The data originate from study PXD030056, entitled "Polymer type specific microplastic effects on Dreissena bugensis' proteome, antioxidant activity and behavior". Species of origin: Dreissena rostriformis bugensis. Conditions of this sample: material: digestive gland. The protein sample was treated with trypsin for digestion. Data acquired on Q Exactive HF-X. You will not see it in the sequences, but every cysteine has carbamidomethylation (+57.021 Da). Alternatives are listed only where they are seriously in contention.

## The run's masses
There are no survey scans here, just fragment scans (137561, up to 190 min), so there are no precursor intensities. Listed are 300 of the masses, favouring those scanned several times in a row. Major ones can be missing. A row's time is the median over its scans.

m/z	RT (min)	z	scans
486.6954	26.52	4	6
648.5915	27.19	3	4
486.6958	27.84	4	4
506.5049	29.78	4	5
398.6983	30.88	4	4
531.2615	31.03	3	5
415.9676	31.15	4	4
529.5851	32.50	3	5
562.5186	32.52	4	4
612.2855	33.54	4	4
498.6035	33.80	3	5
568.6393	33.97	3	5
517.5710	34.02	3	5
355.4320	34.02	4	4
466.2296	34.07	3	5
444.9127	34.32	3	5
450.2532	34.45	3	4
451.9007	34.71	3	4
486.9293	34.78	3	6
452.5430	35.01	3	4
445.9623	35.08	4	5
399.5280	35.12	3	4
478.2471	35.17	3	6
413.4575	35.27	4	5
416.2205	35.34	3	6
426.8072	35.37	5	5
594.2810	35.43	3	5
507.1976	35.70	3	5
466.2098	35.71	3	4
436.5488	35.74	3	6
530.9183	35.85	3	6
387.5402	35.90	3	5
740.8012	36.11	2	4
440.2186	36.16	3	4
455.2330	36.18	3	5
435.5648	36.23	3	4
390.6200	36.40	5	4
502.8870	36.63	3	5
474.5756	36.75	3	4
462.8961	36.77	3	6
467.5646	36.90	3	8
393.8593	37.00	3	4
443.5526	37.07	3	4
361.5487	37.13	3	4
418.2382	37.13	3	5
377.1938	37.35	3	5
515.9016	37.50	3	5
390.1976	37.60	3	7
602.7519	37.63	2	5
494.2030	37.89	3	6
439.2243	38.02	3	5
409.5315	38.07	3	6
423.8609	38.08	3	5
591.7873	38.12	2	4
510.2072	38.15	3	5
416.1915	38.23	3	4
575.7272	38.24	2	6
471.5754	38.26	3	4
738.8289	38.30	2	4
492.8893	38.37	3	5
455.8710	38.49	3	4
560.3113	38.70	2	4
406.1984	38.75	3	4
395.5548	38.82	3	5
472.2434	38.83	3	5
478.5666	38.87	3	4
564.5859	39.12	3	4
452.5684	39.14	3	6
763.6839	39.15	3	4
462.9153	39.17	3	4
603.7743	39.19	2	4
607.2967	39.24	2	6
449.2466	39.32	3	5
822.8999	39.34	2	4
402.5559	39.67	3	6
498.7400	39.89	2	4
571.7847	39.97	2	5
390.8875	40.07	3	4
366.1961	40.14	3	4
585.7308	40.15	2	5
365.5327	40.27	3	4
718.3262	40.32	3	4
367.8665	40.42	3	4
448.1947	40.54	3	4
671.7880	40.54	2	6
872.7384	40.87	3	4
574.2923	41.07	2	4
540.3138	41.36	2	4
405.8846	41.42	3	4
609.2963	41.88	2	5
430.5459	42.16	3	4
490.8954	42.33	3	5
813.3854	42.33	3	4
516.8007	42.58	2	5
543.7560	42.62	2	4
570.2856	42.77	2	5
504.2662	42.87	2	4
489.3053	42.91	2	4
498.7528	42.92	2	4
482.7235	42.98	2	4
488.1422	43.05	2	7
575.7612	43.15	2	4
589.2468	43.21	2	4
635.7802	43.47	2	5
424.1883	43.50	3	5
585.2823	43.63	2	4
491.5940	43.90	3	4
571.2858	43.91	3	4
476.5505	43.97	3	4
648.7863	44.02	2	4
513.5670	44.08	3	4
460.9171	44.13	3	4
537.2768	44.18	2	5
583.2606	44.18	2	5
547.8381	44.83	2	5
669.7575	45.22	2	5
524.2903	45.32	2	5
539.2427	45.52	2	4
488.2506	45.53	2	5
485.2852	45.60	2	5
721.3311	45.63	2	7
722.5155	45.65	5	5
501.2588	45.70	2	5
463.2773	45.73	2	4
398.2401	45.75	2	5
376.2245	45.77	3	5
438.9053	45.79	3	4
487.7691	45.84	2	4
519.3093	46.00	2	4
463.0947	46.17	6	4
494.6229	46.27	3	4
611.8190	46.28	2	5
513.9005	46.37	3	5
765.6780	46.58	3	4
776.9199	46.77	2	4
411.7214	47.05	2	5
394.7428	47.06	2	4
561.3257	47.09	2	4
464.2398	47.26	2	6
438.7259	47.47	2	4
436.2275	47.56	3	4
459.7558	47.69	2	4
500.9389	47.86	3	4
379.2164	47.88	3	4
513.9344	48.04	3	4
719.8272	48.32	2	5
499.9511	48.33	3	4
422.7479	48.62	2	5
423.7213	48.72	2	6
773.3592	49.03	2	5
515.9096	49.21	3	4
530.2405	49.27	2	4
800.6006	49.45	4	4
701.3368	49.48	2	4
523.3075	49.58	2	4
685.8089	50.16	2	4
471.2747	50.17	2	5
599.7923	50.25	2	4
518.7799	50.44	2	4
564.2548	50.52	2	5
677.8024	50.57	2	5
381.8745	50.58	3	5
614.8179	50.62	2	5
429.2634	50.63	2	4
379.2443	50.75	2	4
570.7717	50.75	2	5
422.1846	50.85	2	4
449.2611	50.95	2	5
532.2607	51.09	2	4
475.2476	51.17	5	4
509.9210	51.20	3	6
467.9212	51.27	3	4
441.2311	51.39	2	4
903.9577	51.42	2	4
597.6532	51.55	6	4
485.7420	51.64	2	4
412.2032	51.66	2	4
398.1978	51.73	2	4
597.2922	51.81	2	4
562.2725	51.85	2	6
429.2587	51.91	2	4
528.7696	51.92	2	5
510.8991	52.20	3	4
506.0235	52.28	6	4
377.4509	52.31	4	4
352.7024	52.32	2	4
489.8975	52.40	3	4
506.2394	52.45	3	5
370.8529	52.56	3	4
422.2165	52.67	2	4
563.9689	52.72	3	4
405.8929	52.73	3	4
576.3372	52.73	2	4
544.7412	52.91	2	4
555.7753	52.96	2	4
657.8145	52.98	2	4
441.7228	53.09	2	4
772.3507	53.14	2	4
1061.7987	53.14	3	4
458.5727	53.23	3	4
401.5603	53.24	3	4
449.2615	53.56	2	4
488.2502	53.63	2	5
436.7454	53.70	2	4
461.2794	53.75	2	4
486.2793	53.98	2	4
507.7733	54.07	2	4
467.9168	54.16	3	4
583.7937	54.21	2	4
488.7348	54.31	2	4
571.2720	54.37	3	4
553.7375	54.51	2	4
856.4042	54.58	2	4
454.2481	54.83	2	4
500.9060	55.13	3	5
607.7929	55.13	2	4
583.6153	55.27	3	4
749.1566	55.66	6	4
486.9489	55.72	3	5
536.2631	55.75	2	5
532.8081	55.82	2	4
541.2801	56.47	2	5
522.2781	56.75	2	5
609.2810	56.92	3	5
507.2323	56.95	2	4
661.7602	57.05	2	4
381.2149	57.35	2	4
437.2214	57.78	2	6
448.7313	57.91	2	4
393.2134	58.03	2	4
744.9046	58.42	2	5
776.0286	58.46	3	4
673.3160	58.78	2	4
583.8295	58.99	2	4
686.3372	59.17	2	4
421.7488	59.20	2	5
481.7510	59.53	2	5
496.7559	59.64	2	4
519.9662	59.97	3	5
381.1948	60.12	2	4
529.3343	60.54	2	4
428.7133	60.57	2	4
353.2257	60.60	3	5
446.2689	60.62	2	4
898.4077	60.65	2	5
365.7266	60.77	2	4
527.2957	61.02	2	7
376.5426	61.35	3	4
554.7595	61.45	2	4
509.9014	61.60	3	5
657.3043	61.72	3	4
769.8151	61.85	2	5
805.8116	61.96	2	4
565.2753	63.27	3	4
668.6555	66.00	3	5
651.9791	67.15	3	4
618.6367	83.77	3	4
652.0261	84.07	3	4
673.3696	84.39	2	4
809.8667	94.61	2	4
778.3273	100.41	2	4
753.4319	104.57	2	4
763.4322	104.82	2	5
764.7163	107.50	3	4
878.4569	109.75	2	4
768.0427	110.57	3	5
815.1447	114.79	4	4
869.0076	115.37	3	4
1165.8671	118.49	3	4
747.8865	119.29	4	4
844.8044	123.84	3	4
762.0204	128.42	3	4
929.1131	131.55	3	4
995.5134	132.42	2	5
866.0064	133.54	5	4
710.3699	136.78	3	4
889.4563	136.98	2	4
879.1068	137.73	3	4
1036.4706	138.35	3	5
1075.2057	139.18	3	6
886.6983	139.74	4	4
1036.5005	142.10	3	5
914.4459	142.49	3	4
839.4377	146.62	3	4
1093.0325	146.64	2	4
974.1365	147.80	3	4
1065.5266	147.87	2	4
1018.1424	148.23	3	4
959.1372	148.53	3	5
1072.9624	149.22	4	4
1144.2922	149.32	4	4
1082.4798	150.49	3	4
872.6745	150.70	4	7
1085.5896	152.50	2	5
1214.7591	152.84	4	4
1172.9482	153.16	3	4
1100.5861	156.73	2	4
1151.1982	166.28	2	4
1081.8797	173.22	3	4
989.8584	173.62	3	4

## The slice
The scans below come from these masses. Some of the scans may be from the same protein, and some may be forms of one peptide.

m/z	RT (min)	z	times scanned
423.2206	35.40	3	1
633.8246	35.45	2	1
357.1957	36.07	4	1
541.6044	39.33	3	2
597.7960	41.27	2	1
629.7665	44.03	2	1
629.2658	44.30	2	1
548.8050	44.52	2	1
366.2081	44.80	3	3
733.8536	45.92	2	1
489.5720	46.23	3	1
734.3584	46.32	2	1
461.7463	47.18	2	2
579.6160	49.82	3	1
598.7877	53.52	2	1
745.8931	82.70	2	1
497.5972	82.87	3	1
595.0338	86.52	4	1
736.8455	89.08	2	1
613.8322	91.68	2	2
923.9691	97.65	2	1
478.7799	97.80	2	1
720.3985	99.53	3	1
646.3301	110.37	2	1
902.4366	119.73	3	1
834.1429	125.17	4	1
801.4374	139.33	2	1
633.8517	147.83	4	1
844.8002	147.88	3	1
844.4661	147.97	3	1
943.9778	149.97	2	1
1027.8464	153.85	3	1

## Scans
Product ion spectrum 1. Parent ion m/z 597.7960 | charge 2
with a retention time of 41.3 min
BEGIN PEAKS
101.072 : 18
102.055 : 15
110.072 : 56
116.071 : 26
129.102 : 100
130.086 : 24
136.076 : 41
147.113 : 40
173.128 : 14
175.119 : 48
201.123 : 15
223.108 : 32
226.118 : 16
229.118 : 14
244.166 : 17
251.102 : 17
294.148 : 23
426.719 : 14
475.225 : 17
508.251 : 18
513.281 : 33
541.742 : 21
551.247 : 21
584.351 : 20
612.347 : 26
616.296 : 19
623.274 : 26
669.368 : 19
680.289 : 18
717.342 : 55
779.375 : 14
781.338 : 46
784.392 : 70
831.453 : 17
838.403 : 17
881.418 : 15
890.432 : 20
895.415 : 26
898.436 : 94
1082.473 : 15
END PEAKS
Sequences that fit: not identified

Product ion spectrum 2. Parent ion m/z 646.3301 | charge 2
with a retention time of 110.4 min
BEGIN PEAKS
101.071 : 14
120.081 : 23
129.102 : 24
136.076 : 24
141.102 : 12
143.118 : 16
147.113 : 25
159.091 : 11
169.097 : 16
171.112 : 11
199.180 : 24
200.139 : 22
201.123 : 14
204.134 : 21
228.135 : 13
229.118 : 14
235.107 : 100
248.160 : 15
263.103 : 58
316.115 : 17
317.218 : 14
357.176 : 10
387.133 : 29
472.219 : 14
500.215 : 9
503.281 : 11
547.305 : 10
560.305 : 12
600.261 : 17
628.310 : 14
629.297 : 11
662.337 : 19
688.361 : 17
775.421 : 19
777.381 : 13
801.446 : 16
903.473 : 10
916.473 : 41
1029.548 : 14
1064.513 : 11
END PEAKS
Sequences that fit:
1. DFIDIQNEIGK | secure
Annotated peaks:
mz,ion
147.113,y1
204.134,y2
317.218,y3
560.305,y5
688.361,y6
801.446,y7
916.473,y8
1029.548,y9
263.103,b2
129.102,y1-H2O
235.107,a2
143.118,internal IG-CO
171.112,internal IG
201.123,internal ID-CO
229.118,internal ID
357.176,internal DIQ
101.071,immonium Q
120.081,immonium F

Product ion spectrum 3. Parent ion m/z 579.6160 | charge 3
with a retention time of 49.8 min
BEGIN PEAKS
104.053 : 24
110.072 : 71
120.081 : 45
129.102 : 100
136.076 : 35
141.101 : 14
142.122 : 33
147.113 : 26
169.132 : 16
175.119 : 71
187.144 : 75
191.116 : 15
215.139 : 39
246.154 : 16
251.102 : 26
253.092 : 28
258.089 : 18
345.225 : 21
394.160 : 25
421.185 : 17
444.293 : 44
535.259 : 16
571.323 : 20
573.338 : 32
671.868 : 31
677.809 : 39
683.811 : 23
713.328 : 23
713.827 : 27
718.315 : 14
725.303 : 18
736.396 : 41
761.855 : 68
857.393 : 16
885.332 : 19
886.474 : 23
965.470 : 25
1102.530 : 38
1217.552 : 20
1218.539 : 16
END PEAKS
Sequences that fit:
1. ITPAHDHNDYEVGLR | secure
Annotated peaks:
mz,ion
175.119,y1
345.225,y3
444.293,y4
573.338,y5
736.396,y6
965.470,y8
1102.530,y9
1217.552,y10
677.809,y11++
713.328,y12++
761.855,y13++
215.139,b2
187.144,a2
253.092,internal HD
421.185,internal PAHD
110.072,immonium H
136.076,immonium Y
713.827,y12++ isotope

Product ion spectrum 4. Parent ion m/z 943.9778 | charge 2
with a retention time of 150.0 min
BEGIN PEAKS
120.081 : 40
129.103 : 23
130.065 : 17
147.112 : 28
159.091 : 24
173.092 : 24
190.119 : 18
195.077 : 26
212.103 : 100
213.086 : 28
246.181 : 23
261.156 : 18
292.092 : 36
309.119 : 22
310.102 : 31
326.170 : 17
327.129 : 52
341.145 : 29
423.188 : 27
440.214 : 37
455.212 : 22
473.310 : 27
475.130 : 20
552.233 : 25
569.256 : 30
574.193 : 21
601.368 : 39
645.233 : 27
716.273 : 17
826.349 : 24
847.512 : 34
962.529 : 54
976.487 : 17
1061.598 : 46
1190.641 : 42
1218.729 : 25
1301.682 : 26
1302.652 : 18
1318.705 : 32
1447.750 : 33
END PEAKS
Sequences that fit:
1. NPDLEQEVDFVQNIVK | secure
Annotated peaks:
mz,ion
147.112,y1
246.181,y2
473.310,y4
601.368,y5
847.512,y7
962.529,y8
1061.598,y9
1190.641,y10
1318.705,y11
1447.750,y12
212.103,b2
327.129,b3
440.214,b4
569.256,b5
826.349,b7
129.103,y1-H2O
1301.682,y11-NH3
195.077,b2-NH3
309.119,b3-H2O
310.102,b3-NH3
423.188,b4-NH3
552.233,b5-NH3
213.086,internal PD
326.170,internal PDL
455.212,internal PDLE
120.081,immonium F

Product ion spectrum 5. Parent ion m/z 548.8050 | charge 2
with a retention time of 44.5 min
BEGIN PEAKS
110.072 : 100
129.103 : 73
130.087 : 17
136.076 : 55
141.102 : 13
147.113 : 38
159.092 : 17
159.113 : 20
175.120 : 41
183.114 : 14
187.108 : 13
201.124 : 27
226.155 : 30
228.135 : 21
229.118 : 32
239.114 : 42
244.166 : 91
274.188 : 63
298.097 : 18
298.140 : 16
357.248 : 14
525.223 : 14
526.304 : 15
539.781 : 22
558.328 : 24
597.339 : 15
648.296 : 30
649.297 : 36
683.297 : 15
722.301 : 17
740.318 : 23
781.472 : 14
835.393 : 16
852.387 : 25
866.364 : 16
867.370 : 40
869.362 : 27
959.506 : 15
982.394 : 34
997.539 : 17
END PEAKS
Sequences that fit:
1. VSEALAHIEK | secure
Annotated peaks:
mz,ion
147.113,y1
526.304,y4
597.339,y5
781.472,y7
997.539,y9
187.108,b2
129.103,y1-H2O
130.087,y1-NH3
298.140,b3-H2O
159.113,a2
110.072,immonium H

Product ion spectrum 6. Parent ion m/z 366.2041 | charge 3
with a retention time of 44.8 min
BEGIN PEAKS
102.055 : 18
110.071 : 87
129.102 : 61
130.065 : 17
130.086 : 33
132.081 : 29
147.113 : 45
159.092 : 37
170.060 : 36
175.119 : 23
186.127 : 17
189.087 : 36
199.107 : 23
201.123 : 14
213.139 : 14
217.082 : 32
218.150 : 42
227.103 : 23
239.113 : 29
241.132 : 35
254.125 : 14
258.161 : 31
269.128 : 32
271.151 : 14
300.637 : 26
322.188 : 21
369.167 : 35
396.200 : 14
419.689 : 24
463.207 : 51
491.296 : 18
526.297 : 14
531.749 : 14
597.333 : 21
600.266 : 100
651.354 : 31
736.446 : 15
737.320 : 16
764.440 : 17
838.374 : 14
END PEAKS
Same neutral mass as scan 5, in a different charge state and at about the same time. The peaks in common include scan 5's y1, y4 and y5.
Sequences that fit:
1. VSEALAHIEK | probable
Annotated peaks:
mz,ion
147.113,y1
526.297,y4
597.333,y5
129.102,y1-H2O
130.086,y1-NH3
764.440,y7-NH3
102.055,immonium E
110.071,immonium H

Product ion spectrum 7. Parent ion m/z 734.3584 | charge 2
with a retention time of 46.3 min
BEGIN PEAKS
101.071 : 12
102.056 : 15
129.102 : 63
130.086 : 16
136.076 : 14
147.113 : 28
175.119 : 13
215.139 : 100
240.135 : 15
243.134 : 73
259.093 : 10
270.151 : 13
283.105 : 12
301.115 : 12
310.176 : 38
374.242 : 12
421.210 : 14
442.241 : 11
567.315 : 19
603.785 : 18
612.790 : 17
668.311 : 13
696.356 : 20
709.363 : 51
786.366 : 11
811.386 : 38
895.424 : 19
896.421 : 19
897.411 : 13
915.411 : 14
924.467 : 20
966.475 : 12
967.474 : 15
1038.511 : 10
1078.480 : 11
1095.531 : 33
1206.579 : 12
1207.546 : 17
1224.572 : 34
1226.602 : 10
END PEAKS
Sequences that fit:
1. LEEGNLDEKEYK with an M+1 precursor | secure
Annotated peaks:
mz,ion
147.113,y1
310.176,y2
567.315,y4
696.356,y5
811.386,y6
924.467,y7
1038.511,y8
1095.531,y9
1224.572,y10
612.790,y10++
243.134,b2
129.102,y1-H2O
130.086,y1-NH3
421.210,y3-H2O
1207.546,y10-NH3
603.785,y10-H2O++
668.311,y11-H2O++
215.139,a2
259.093,internal EE
283.105,internal EGN-H2O
301.115,internal EGN
102.056,immonium E
136.076,immonium Y

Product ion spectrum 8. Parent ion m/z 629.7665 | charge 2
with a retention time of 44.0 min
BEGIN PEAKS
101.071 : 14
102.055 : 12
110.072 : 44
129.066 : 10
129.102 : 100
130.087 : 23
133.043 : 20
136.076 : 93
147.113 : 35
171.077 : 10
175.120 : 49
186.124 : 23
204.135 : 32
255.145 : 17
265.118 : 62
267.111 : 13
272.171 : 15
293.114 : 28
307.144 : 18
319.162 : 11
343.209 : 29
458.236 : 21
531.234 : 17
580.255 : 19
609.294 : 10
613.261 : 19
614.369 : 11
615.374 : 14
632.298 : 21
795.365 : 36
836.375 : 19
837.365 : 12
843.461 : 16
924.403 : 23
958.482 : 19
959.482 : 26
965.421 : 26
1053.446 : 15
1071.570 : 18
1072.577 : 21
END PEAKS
Sequences that fit:
1. YEEGAQCLCK with an M+1 precursor | secure
Annotated peaks:
mz,ion
147.113,y1
307.144,y2
580.255,y4
836.375,y7
965.421,y8
293.114,b2
129.102,y1-H2O
130.087,y1-NH3
265.118,a2
101.071,immonium Q
102.055,immonium E
133.043,immonium C(cam)
136.076,immonium Y

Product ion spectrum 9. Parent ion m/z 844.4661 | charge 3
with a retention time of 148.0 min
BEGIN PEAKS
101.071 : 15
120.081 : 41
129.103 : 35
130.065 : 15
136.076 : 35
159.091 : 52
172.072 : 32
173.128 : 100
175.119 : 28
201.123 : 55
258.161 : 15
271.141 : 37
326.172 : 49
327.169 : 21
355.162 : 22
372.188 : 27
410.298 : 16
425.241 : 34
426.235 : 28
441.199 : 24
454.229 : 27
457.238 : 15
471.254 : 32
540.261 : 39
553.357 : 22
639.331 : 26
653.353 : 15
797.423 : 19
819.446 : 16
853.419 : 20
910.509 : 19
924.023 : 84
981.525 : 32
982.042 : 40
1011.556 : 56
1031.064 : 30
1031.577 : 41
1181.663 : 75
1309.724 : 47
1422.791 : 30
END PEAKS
Sequences that fit:
1. SLGNVVDPLDVIQGITLEDLHKR | secure
Annotated peaks:
mz,ion
175.119,y1
553.357,y4
797.423,y6
910.509,y7
1011.556,y8
1181.663,y10
1309.724,y11
1422.791,y12
924.023,y16++
981.525,y17++
1031.064,y18++
201.123,b2
372.188,b4
471.254,b5
355.162,b4-NH3
454.229,b5-NH3
173.128,a2
172.072,internal GN
271.141,internal GNV
326.172,internal DPL
425.241,internal VDPL
441.199,internal DPLD
101.071,immonium Q

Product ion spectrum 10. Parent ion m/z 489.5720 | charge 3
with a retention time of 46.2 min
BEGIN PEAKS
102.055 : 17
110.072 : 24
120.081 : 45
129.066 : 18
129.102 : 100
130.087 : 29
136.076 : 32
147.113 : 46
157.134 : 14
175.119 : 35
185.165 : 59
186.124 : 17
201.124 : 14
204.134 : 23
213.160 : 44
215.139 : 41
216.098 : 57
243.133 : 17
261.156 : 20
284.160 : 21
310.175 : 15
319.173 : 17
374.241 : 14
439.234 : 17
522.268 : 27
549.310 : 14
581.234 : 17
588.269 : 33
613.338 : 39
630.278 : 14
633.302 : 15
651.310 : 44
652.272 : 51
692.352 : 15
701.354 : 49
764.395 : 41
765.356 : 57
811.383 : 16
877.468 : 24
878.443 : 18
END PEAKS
Sequences that fit:
1. LEEGNLDEKEYK | probable
Annotated peaks:
mz,ion
147.113,y1
310.175,y2
284.160,y4++
811.383,y6
243.133,b2
129.102,y1-H2O
130.087,y1-NH3
215.139,a2
102.055,immonium E
136.076,immonium Y
Apparently also in the isolation window: VLIAM[Oxidation]DGSR (2+, m/z 489.26): y1 175.119, b2 213.160, y3 319.173, y5 581.234, y6 652.272, y7 765.356, y8 878.443

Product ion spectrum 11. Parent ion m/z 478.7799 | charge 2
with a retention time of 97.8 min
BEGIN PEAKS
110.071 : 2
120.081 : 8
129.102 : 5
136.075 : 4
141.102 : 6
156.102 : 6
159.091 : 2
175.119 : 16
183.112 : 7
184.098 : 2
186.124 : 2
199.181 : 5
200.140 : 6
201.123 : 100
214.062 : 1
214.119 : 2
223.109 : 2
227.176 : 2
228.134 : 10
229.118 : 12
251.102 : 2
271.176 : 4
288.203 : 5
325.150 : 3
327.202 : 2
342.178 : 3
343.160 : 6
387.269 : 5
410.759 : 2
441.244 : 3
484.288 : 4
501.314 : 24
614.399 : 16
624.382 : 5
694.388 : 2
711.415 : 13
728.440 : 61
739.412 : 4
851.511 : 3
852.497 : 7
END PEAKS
Sequences that fit:
1. DINLNVLR | secure
Annotated peaks:
mz,ion
175.119,y1
288.203,y2
387.269,y3
501.314,y4
614.399,y5
728.440,y6
229.118,b2
343.160,b3
271.176,y2-NH3
484.288,y4-NH3
711.415,y6-NH3
325.150,b3-H2O
201.123,a2
186.124,internal NV-CO
200.140,internal IN-CO
214.119,internal NV
228.134,internal IN
327.202,internal LNV
342.178,internal NLN
441.244,internal NLNV

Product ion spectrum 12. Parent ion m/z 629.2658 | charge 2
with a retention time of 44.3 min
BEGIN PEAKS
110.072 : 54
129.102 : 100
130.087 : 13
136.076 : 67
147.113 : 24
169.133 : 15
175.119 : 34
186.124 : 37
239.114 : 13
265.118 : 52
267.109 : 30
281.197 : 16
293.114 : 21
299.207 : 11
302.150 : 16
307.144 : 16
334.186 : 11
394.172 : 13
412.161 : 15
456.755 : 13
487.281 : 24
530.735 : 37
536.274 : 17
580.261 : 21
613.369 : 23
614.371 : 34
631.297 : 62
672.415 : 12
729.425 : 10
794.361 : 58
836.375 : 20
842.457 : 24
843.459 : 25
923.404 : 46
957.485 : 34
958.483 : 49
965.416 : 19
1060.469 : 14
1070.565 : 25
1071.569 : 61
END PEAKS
Sequences that fit:
1. YEEGAQCLCK | secure
Annotated peaks:
mz,ion
147.113,y1
307.144,y2
580.261,y4
836.375,y7
965.416,y8
293.114,b2
129.102,y1-H2O
130.087,y1-NH3
265.118,a2
136.076,immonium Y

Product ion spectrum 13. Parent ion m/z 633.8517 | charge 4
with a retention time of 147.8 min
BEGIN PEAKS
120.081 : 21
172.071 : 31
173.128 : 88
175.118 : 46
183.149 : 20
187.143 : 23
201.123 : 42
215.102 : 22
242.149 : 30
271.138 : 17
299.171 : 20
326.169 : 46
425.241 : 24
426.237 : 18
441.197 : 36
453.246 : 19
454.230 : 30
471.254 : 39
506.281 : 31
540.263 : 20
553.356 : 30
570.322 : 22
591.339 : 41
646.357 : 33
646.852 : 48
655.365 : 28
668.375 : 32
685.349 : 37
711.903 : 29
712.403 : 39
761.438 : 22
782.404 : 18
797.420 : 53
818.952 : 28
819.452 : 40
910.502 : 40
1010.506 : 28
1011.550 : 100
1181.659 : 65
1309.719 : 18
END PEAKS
Sequences that fit:
1. SLGNVVDPLDVIQGITLEDLHKR with an M+1 precursor | secure
Annotated peaks:
mz,ion
175.118,y1
553.356,y4
668.375,y5
797.420,y6
910.502,y7
1011.550,y8
506.281,y8++
1181.659,y10
591.339,y10++
1309.719,y11
655.365,y11++
711.903,y12++
761.438,y13++
818.952,y14++
201.123,b2
471.254,b5
570.322,b6
685.349,b7
782.404,b8
1010.506,b10
646.357,y11-H2O++
646.852,y11-NH3++
453.246,b5-H2O
454.230,b5-NH3
173.128,a2
172.071,internal GN
215.102,internal VD
242.149,internal IQ
271.138,internal GNV
299.171,internal IQG
326.169,internal DPL
425.241,internal VDPL
441.197,internal DPLD
712.403,y12++ isotope
819.452,y14++ isotope

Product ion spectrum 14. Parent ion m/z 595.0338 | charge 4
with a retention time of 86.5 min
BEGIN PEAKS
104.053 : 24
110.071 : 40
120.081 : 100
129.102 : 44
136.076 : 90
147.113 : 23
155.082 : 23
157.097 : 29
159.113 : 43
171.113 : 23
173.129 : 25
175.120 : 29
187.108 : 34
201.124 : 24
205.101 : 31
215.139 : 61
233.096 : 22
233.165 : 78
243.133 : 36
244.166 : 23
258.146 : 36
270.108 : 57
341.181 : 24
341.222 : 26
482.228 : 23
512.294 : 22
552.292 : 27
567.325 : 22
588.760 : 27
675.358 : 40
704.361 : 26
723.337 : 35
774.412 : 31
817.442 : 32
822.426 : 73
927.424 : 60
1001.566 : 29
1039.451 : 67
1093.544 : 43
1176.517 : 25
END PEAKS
Sequences that fit:
1. IETMLGDTAVAVHPDDDRYMK | probable
Annotated peaks:
mz,ion
147.113,y1
1039.451,y8
1176.517,y9
588.760,y9++
723.337,y12++
243.133,b2
129.102,y1-H2O
215.139,a2
104.053,immonium M
110.071,immonium H
136.076,immonium Y

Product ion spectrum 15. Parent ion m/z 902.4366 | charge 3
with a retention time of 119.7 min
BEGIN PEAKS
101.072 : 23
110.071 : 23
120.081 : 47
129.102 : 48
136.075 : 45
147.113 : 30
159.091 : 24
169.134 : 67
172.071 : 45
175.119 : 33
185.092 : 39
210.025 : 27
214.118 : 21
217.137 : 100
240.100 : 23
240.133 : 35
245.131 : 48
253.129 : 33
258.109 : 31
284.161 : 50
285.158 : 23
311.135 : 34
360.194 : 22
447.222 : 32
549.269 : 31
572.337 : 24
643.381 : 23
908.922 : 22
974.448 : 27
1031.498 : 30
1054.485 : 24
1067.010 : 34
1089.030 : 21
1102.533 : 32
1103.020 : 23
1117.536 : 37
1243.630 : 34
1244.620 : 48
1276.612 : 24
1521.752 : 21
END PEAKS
Sequences that fit:
1. LMEQAALMFQEHGTPDTAALCLEK with an M+1 precursor | probable
Annotated peaks:
mz,ion
147.113,y1
549.269,y4
908.922,y16++
974.448,y17++
245.131,b2
129.102,y1-H2O
217.137,a2
101.072,immonium Q
110.071,immonium H
120.081,immonium F

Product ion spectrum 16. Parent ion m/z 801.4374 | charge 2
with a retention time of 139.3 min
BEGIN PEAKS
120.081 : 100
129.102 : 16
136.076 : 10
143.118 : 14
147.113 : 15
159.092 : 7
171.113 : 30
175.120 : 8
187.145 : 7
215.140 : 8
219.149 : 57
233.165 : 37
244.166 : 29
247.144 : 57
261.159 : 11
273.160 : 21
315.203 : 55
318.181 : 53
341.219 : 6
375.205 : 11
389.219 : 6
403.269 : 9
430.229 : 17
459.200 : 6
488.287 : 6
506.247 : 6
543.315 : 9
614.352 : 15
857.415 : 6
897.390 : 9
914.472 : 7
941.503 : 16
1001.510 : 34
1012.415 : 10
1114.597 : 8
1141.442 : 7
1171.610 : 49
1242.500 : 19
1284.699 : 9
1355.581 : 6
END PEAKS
Sequences that fit:
1. VAFIGISNWALDPAK | secure
Annotated peaks:
mz,ion
147.113,y1
315.203,y3
430.229,y4
543.315,y5
614.352,y6
914.472,y8
1001.510,y9
1114.597,y10
1171.610,y11
1284.699,y12
171.113,b2
318.181,b3
488.287,b5
129.102,y1-H2O
143.118,a2
233.165,internal FI-CO
261.159,internal FI
389.219,internal AFIG
459.200,internal SNWA
120.081,immonium F
159.092,immonium W

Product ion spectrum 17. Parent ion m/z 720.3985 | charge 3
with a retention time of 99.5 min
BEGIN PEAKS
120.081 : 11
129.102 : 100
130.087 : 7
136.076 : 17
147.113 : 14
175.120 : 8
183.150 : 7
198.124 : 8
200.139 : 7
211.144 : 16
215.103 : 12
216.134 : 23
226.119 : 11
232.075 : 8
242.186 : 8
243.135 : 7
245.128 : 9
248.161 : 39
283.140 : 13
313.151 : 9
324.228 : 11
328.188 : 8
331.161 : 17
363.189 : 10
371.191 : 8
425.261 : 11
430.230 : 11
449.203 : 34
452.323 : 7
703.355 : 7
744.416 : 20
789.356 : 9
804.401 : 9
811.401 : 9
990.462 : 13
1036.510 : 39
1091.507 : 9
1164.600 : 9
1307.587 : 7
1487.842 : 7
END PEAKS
Sequences that fit:
1. SKDVIEPLLKPQWYVDTK | secure
Annotated peaks:
mz,ion
147.113,y1
248.161,y2
363.189,y3
811.401,y6
1036.510,y8
1164.600,y9
744.416,y12++
216.134,b2
331.161,b3
430.230,b4
129.102,y1-H2O
130.087,y1-NH3
198.124,b2-H2O
313.151,b3-H2O
183.150,internal PL-CO
211.144,internal PL
215.103,internal DV
226.119,internal PQ
242.186,internal LK
243.135,internal IE
324.228,internal PLL
328.188,internal DVI
452.323,internal PLLK
789.356,internal PQWYVD
136.076,immonium Y

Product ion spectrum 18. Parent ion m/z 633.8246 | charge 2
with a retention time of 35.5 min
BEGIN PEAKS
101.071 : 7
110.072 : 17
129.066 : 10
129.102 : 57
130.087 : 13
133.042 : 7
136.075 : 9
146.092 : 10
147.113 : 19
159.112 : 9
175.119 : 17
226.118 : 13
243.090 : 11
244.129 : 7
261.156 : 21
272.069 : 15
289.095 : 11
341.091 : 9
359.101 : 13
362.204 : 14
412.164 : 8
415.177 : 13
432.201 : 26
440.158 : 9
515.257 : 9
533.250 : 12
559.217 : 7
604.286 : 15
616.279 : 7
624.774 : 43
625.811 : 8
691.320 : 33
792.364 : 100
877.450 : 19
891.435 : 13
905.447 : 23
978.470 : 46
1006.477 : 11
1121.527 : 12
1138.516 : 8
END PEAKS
Sequences that fit:
1. SVRGDYNITNK | secure
Annotated peaks:
mz,ion
147.113,y1
261.156,y2
362.204,y3
515.257,b5
792.364,b7
905.447,b8
129.102,y1-H2O
130.087,y1-NH3
244.129,y2-NH3
159.112,a2
877.450,a8
136.075,immonium Y

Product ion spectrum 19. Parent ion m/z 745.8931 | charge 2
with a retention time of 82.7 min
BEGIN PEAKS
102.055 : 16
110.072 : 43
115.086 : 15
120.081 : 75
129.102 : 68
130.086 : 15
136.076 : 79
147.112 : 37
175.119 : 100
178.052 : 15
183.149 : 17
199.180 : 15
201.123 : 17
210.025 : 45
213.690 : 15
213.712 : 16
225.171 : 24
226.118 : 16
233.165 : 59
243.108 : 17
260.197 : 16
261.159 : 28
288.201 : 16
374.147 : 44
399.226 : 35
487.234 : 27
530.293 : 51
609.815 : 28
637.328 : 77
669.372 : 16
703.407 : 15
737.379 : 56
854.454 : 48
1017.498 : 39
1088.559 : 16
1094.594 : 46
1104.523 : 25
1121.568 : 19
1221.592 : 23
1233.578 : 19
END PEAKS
Sequences that fit:
1. RLPIVCDSFVER | probable
Annotated peaks:
mz,ion
175.119,y1
637.328,y5
1221.592,y10
854.454,b7
1088.559,b9
737.379,parent-NH3++
102.055,immonium E
120.081,immonium F

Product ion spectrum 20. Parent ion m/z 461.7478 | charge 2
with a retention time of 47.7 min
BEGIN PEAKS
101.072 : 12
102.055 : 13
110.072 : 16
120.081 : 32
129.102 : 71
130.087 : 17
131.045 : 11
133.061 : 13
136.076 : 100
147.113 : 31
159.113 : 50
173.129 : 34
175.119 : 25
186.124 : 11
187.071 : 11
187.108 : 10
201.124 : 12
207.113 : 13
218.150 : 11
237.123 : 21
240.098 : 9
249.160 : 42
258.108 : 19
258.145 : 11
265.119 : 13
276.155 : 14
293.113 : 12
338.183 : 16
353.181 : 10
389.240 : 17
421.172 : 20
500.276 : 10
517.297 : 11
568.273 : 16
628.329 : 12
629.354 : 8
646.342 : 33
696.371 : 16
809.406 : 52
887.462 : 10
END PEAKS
Sequences that fit:
1. IYEQLEK | secure
Annotated peaks:
mz,ion
147.113,y1
276.155,y2
389.240,y3
517.297,y4
646.342,y5
809.406,y6
129.102,y1-H2O
130.087,y1-NH3
258.145,y2-H2O
500.276,y4-NH3
628.329,y5-H2O
249.160,a2
240.098,internal EQ-H2O
258.108,internal EQ
265.119,internal YE-CO
293.113,internal YE
421.172,internal YEQ
101.072,immonium Q
102.055,immonium E
136.076,immonium Y

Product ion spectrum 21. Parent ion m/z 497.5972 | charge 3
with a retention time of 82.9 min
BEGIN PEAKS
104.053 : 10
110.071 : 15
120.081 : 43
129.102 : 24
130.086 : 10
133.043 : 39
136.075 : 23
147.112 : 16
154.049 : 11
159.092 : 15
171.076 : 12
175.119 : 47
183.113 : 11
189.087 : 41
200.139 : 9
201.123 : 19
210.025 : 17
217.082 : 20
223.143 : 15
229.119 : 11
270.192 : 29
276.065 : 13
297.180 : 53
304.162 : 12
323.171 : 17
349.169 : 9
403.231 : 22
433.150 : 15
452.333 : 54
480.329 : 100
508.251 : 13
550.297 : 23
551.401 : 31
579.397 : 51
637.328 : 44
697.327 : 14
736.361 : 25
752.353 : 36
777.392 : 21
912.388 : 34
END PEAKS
Sequences that fit:
1. RLPIVCDSFVER | secure
Annotated peaks:
mz,ion
175.119,y1
304.162,y2
403.231,y3
550.297,y4
637.328,y5
752.353,y6
912.388,y7
270.192,b2
480.329,b4
579.397,b5
452.333,a4
551.401,a5
201.123,internal VE-CO
229.119,internal VE
276.065,internal CD
120.081,immonium F
133.043,immonium C(cam)

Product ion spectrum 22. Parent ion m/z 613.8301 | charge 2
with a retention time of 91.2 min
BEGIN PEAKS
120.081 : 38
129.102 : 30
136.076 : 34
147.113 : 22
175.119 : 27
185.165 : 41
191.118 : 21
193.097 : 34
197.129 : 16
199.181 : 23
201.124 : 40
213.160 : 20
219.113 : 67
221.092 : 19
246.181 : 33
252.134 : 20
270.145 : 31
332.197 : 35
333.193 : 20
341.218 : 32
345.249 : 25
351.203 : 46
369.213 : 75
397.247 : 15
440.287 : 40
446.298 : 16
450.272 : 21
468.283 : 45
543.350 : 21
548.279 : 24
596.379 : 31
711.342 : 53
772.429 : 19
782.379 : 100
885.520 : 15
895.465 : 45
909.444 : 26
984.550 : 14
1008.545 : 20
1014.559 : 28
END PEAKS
Sequences that fit:
1. FALIAYTSQGR | secure
Annotated peaks:
mz,ion
175.119,y1
548.279,y5
711.342,y6
782.379,y7
895.465,y8
1008.545,y9
219.113,b2
332.197,b3
191.118,a2
120.081,immonium F
136.076,immonium Y

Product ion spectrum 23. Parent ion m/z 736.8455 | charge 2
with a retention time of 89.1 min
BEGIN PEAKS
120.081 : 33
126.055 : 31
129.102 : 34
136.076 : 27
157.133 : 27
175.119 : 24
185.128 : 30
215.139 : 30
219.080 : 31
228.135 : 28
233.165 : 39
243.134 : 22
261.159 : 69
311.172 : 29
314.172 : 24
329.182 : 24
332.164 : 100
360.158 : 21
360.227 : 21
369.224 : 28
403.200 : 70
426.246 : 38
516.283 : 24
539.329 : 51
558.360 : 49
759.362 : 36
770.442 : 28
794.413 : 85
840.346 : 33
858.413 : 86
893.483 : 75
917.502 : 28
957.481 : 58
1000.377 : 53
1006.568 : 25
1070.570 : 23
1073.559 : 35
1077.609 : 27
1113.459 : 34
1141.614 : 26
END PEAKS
Sequences that fit:
1. LFVICGSDNEYR | probable
Annotated peaks:
mz,ion
175.119,y1
840.346,y7
1000.377,y8
1113.459,y9
261.159,b2
360.227,b3
233.165,a2
120.081,immonium F
136.076,immonium Y

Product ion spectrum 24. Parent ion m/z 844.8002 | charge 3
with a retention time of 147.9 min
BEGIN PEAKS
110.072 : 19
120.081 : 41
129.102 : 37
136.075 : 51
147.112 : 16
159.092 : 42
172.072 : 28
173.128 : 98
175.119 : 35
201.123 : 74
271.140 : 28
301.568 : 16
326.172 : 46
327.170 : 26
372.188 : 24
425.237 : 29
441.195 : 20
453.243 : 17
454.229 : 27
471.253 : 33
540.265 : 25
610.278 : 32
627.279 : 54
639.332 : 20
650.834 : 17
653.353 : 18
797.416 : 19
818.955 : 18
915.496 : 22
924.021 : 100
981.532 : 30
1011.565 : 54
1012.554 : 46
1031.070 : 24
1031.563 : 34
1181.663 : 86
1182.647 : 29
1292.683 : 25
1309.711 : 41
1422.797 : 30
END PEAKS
Sequences that fit:
1. SLGNVVDPLDVIQGITLEDLHKR with an M+1 precursor | secure
Annotated peaks:
mz,ion
175.119,y1
797.416,y6
1011.565,y8
1181.663,y10
1309.711,y11
1422.797,y12
818.955,y14++
924.021,y16++
981.532,y17++
1031.070,y18++
201.123,b2
372.188,b4
471.253,b5
1292.683,y11-NH3
453.243,b5-H2O
454.229,b5-NH3
173.128,a2
172.072,internal GN
271.140,internal GNV
326.172,internal DPL
425.237,internal VDPL
441.195,internal DPLD
110.072,immonium H
1031.563,y18++ isotope

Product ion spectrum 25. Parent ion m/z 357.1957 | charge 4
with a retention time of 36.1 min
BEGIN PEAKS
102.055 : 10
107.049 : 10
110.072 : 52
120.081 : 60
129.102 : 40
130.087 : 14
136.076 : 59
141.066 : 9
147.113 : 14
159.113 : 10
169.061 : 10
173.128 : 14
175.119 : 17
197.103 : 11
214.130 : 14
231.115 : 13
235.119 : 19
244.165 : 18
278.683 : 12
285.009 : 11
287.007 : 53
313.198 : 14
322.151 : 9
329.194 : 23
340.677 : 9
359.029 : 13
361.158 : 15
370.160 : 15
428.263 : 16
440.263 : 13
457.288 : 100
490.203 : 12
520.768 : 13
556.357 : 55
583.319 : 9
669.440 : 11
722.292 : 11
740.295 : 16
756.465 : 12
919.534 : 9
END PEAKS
Sequences that fit:
1. QGSPHYSLVGRPK | secure
Annotated peaks:
mz,ion
147.113,y1
244.165,y2
457.288,y4
556.357,y5
278.683,y5++
669.440,y6
756.465,y7
919.534,y8
129.102,y1-H2O
130.087,y1-NH3
440.263,y4-NH3
169.061,b2-NH3
490.203,b5-NH3
740.295,b7-NH3
370.160,b7-H2O++
214.130,internal GR
235.119,internal PH
313.198,internal VGR
322.151,internal SPH
110.072,immonium H
136.076,immonium Y

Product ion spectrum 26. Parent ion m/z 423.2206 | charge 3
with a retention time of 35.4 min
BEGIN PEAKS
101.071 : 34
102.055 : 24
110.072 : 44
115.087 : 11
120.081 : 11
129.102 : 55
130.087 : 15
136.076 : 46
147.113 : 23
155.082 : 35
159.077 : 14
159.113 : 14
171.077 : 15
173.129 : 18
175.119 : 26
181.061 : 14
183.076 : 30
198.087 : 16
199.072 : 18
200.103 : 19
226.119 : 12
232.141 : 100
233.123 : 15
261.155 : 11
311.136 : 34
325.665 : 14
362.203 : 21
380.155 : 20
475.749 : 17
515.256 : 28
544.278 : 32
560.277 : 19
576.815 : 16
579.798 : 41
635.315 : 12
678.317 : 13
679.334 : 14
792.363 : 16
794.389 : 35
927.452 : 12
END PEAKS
Sequences that fit:
1. SVRGDYNITNK with an M+1 precursor | secure
Annotated peaks:
mz,ion
147.113,y1
261.155,y2
362.203,y3
515.256,b5
678.317,b6
792.363,b7
129.102,y1-H2O
130.087,y1-NH3
159.113,a2
136.076,immonium Y

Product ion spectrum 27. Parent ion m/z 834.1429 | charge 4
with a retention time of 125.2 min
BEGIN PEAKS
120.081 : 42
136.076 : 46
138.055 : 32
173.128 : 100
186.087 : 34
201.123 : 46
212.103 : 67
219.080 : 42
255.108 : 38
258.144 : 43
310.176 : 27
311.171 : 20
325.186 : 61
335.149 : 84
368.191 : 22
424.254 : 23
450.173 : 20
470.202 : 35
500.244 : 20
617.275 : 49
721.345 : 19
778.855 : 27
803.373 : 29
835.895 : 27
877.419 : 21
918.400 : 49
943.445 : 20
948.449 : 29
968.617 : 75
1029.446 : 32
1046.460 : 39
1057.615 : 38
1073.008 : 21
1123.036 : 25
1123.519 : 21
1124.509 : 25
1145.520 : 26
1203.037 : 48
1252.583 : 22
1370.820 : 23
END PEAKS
Sequences that fit: none found

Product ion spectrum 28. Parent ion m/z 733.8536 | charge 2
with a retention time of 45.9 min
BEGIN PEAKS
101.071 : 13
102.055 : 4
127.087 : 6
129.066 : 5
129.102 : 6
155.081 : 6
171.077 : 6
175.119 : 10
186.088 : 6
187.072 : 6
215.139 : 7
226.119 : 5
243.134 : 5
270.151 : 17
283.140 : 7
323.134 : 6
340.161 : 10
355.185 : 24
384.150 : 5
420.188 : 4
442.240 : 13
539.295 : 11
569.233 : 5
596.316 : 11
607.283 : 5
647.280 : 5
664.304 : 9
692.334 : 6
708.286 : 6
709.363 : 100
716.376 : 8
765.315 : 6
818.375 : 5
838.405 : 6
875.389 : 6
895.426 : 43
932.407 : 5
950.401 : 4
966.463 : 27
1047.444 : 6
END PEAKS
Sequences that fit: not identified

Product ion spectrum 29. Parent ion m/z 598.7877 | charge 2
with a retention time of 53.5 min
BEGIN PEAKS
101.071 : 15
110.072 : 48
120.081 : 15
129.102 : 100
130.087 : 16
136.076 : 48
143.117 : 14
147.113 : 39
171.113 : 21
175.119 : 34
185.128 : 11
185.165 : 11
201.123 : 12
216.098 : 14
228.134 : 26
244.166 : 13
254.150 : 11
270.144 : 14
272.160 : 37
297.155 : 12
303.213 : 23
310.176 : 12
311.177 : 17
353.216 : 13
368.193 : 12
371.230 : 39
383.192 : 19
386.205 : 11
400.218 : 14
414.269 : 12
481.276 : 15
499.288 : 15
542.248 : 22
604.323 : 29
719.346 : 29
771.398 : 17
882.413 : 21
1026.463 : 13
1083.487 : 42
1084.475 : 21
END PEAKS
Sequences that fit:
1. LGGSYDWDRK | secure
Annotated peaks:
mz,ion
147.113,y1
303.213,y2
604.323,y4
719.346,y5
882.413,y6
1026.463,y8
1083.487,y9
542.248,y9++
171.113,b2
228.134,b3
129.102,y1-H2O
130.087,y1-NH3
297.155,b4-H2O
143.117,a2
136.076,immonium Y

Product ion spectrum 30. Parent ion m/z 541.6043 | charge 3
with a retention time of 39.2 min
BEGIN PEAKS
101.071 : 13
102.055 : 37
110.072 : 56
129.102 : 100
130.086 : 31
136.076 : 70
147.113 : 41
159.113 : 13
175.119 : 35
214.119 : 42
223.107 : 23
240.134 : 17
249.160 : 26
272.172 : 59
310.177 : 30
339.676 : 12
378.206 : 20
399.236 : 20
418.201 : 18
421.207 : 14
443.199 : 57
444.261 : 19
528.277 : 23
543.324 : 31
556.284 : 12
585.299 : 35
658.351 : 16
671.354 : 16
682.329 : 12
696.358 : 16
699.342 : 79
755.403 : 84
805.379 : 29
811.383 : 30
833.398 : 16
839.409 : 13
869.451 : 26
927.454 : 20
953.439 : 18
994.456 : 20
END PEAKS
Against scan 10, this peptide measures about 156.10 Da heavier. The peaks in common include that scan's y1, y2 and y6. Shifted by that mass: that scan's b2 to 399.236 (b3 here).
Sequences that fit:
1. RLEEGNLDEKEYK | secure
Annotated peaks:
mz,ion
147.113,y1
310.177,y2
696.358,y5
811.383,y6
399.236,b3
528.277,b4
585.299,b5
699.342,b6
927.454,b8
129.102,y1-H2O
130.086,y1-NH3
421.207,y3-H2O
339.676,y5-H2O++
102.055,immonium E
136.076,immonium Y

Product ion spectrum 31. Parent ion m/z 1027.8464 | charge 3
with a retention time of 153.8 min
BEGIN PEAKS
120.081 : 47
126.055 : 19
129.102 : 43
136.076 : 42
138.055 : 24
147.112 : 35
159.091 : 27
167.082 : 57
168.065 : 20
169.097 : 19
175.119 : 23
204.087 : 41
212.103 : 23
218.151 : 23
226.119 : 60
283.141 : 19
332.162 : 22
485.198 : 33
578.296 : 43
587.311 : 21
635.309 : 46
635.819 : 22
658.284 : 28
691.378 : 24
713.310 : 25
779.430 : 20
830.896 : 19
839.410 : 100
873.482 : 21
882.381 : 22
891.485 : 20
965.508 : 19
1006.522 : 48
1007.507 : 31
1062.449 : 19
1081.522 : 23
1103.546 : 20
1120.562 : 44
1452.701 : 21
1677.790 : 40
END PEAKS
Sequences that fit: no reliable match

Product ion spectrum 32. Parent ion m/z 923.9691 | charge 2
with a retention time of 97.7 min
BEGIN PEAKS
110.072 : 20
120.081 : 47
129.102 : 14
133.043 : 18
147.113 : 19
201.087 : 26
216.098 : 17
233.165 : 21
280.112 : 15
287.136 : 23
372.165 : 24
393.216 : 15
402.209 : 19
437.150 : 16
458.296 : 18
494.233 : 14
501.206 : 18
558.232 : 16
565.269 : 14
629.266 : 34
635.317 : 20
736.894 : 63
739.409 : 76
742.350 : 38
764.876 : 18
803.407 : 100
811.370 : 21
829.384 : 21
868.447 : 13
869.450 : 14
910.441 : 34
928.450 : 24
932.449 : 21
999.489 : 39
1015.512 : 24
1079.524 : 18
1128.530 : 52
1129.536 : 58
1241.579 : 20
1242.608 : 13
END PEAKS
Sequences that fit:
1. SASEPPSICVTPYPLTK | probable
Annotated peaks:
mz,ion
147.113,y1
458.296,y4
736.894,y13++
1129.536,b11
129.102,y1-H2O
133.043,immonium C(cam)
Apparently also in the isolation window: AYHEQLSVAEITNACFEPANQM[Oxidation]VK (3+, m/z 922.76): b3 372.165, y3 393.216, b4 501.206, b5 629.266, y5 635.317, b6 742.350, y7 803.407, b7 829.384, b8 928.450, y8 932.449, b9 999.489, y9 1079.524, b10 1128.530

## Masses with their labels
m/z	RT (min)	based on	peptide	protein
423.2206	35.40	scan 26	SVRGDYNITNK with an M+1 precursor	Valine--tRNA ligase (A0A9D4R1F4)
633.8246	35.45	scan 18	SVRGDYNITNK	Valine--tRNA ligase (A0A9D4R1F4)
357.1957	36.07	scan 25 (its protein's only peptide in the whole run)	QGSPHYSLVGRPK	Uncharacterized protein (A0A9D4H5P2) (rests on one peptide)
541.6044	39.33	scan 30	RLEEGNLDEKEYK	Valine--tRNA ligase (A0A9D4R1F4)
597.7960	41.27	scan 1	not assigned	-
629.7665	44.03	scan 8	YEEGAQCLCK with an M+1 precursor	Gamma-soluble NSF attachment protein (A0A9D4II96)
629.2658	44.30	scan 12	YEEGAQCLCK	Gamma-soluble NSF attachment protein (A0A9D4II96)
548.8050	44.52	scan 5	VSEALAHIEK	Gamma-soluble NSF attachment protein (A0A9D4II96)
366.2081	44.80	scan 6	VSEALAHIEK	Gamma-soluble NSF attachment protein (A0A9D4II96)
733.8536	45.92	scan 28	not assigned	-
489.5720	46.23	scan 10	LEEGNLDEKEYK	Valine--tRNA ligase (A0A9D4R1F4)
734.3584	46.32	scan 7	LEEGNLDEKEYK with an M+1 precursor	Valine--tRNA ligase (A0A9D4R1F4)
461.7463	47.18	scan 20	IYEQLEK	Valine--tRNA ligase (A0A9D4R1F4)
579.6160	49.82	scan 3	ITPAHDHNDYEVGLR	Valine--tRNA ligase (A0A9D4R1F4)
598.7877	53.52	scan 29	LGGSYDWDRK	Valine--tRNA ligase (A0A9D4R1F4)
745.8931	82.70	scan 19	RLPIVCDSFVER	Valine--tRNA ligase (A0A9D4R1F4)
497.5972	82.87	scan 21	RLPIVCDSFVER	Valine--tRNA ligase (A0A9D4R1F4)
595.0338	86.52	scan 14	IETMLGDTAVAVHPDDDRYMK	Valine--tRNA ligase (A0A9D4R1F4)
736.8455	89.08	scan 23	LFVICGSDNEYR	RZ-type domain-containing protein (A0A9D4D045)
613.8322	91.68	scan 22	FALIAYTSQGR	Valine--tRNA ligase (A0A9D4R1F4)
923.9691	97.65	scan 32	SASEPPSICVTPYPLTK	Valine--tRNA ligase (A0A9D4R1F4)
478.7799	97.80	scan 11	DINLNVLR	Valine--tRNA ligase (A0A9D4R1F4)
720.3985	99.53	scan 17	SKDVIEPLLKPQWYVDTK	Valine--tRNA ligase (A0A9D4R1F4)
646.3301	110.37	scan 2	DFIDIQNEIGK	Valine--tRNA ligase (A0A9D4R1F4)
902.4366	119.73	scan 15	LMEQAALMFQEHGTPDTAALCLEK with an M+1 precursor	Gamma-soluble NSF attachment protein (A0A9D4II96)
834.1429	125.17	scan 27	not assigned	-
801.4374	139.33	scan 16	VAFIGISNWALDPAK	RZ-type domain-containing protein (A0A9D4D045)
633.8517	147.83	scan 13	SLGNVVDPLDVIQGITLEDLHKR with an M+1 precursor	Valine--tRNA ligase (A0A9D4R1F4)
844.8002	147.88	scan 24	SLGNVVDPLDVIQGITLEDLHKR with an M+1 precursor	Valine--tRNA ligase (A0A9D4R1F4)
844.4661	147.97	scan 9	SLGNVVDPLDVIQGITLEDLHKR	Valine--tRNA ligase (A0A9D4R1F4)
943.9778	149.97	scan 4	NPDLEQEVDFVQNIVK	Valine--tRNA ligase (A0A9D4R1F4)
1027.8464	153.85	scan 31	not assigned	-

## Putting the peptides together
- Scans 2, 3, 4, 7, 9, 10, 11, 13, 14, 17, 18, 19, 20, 21, 22, 24, 26, 29, 30 and 32: 15 peptides of Valine--tRNA ligase (DPMN_092184, A0A9D4R1F4, Dreissena polymorpha). These scans cover residues 224-240, 333-353, 367-378, 387-401, 461-478, 661-695, 719-737, 874-890, 896-911, 915-925 and 988-998 of its 1059 residues.
- Scans 5, 6, 8, 12 and 15: 3 peptides of Gamma-soluble NSF attachment protein (DPMN_174088, A0A9D4II96, Dreissena polymorpha). These scans cover residues 6-15, 97-120 and 170-179 of its 318 residues.
- Scans 16 and 23: 2 peptides of RZ-type domain-containing protein (DPMN_042254, A0A9D4D045, Dreissena polymorpha). These scans cover residues 2146-2157 and 3121-3135 of its 5053 residues.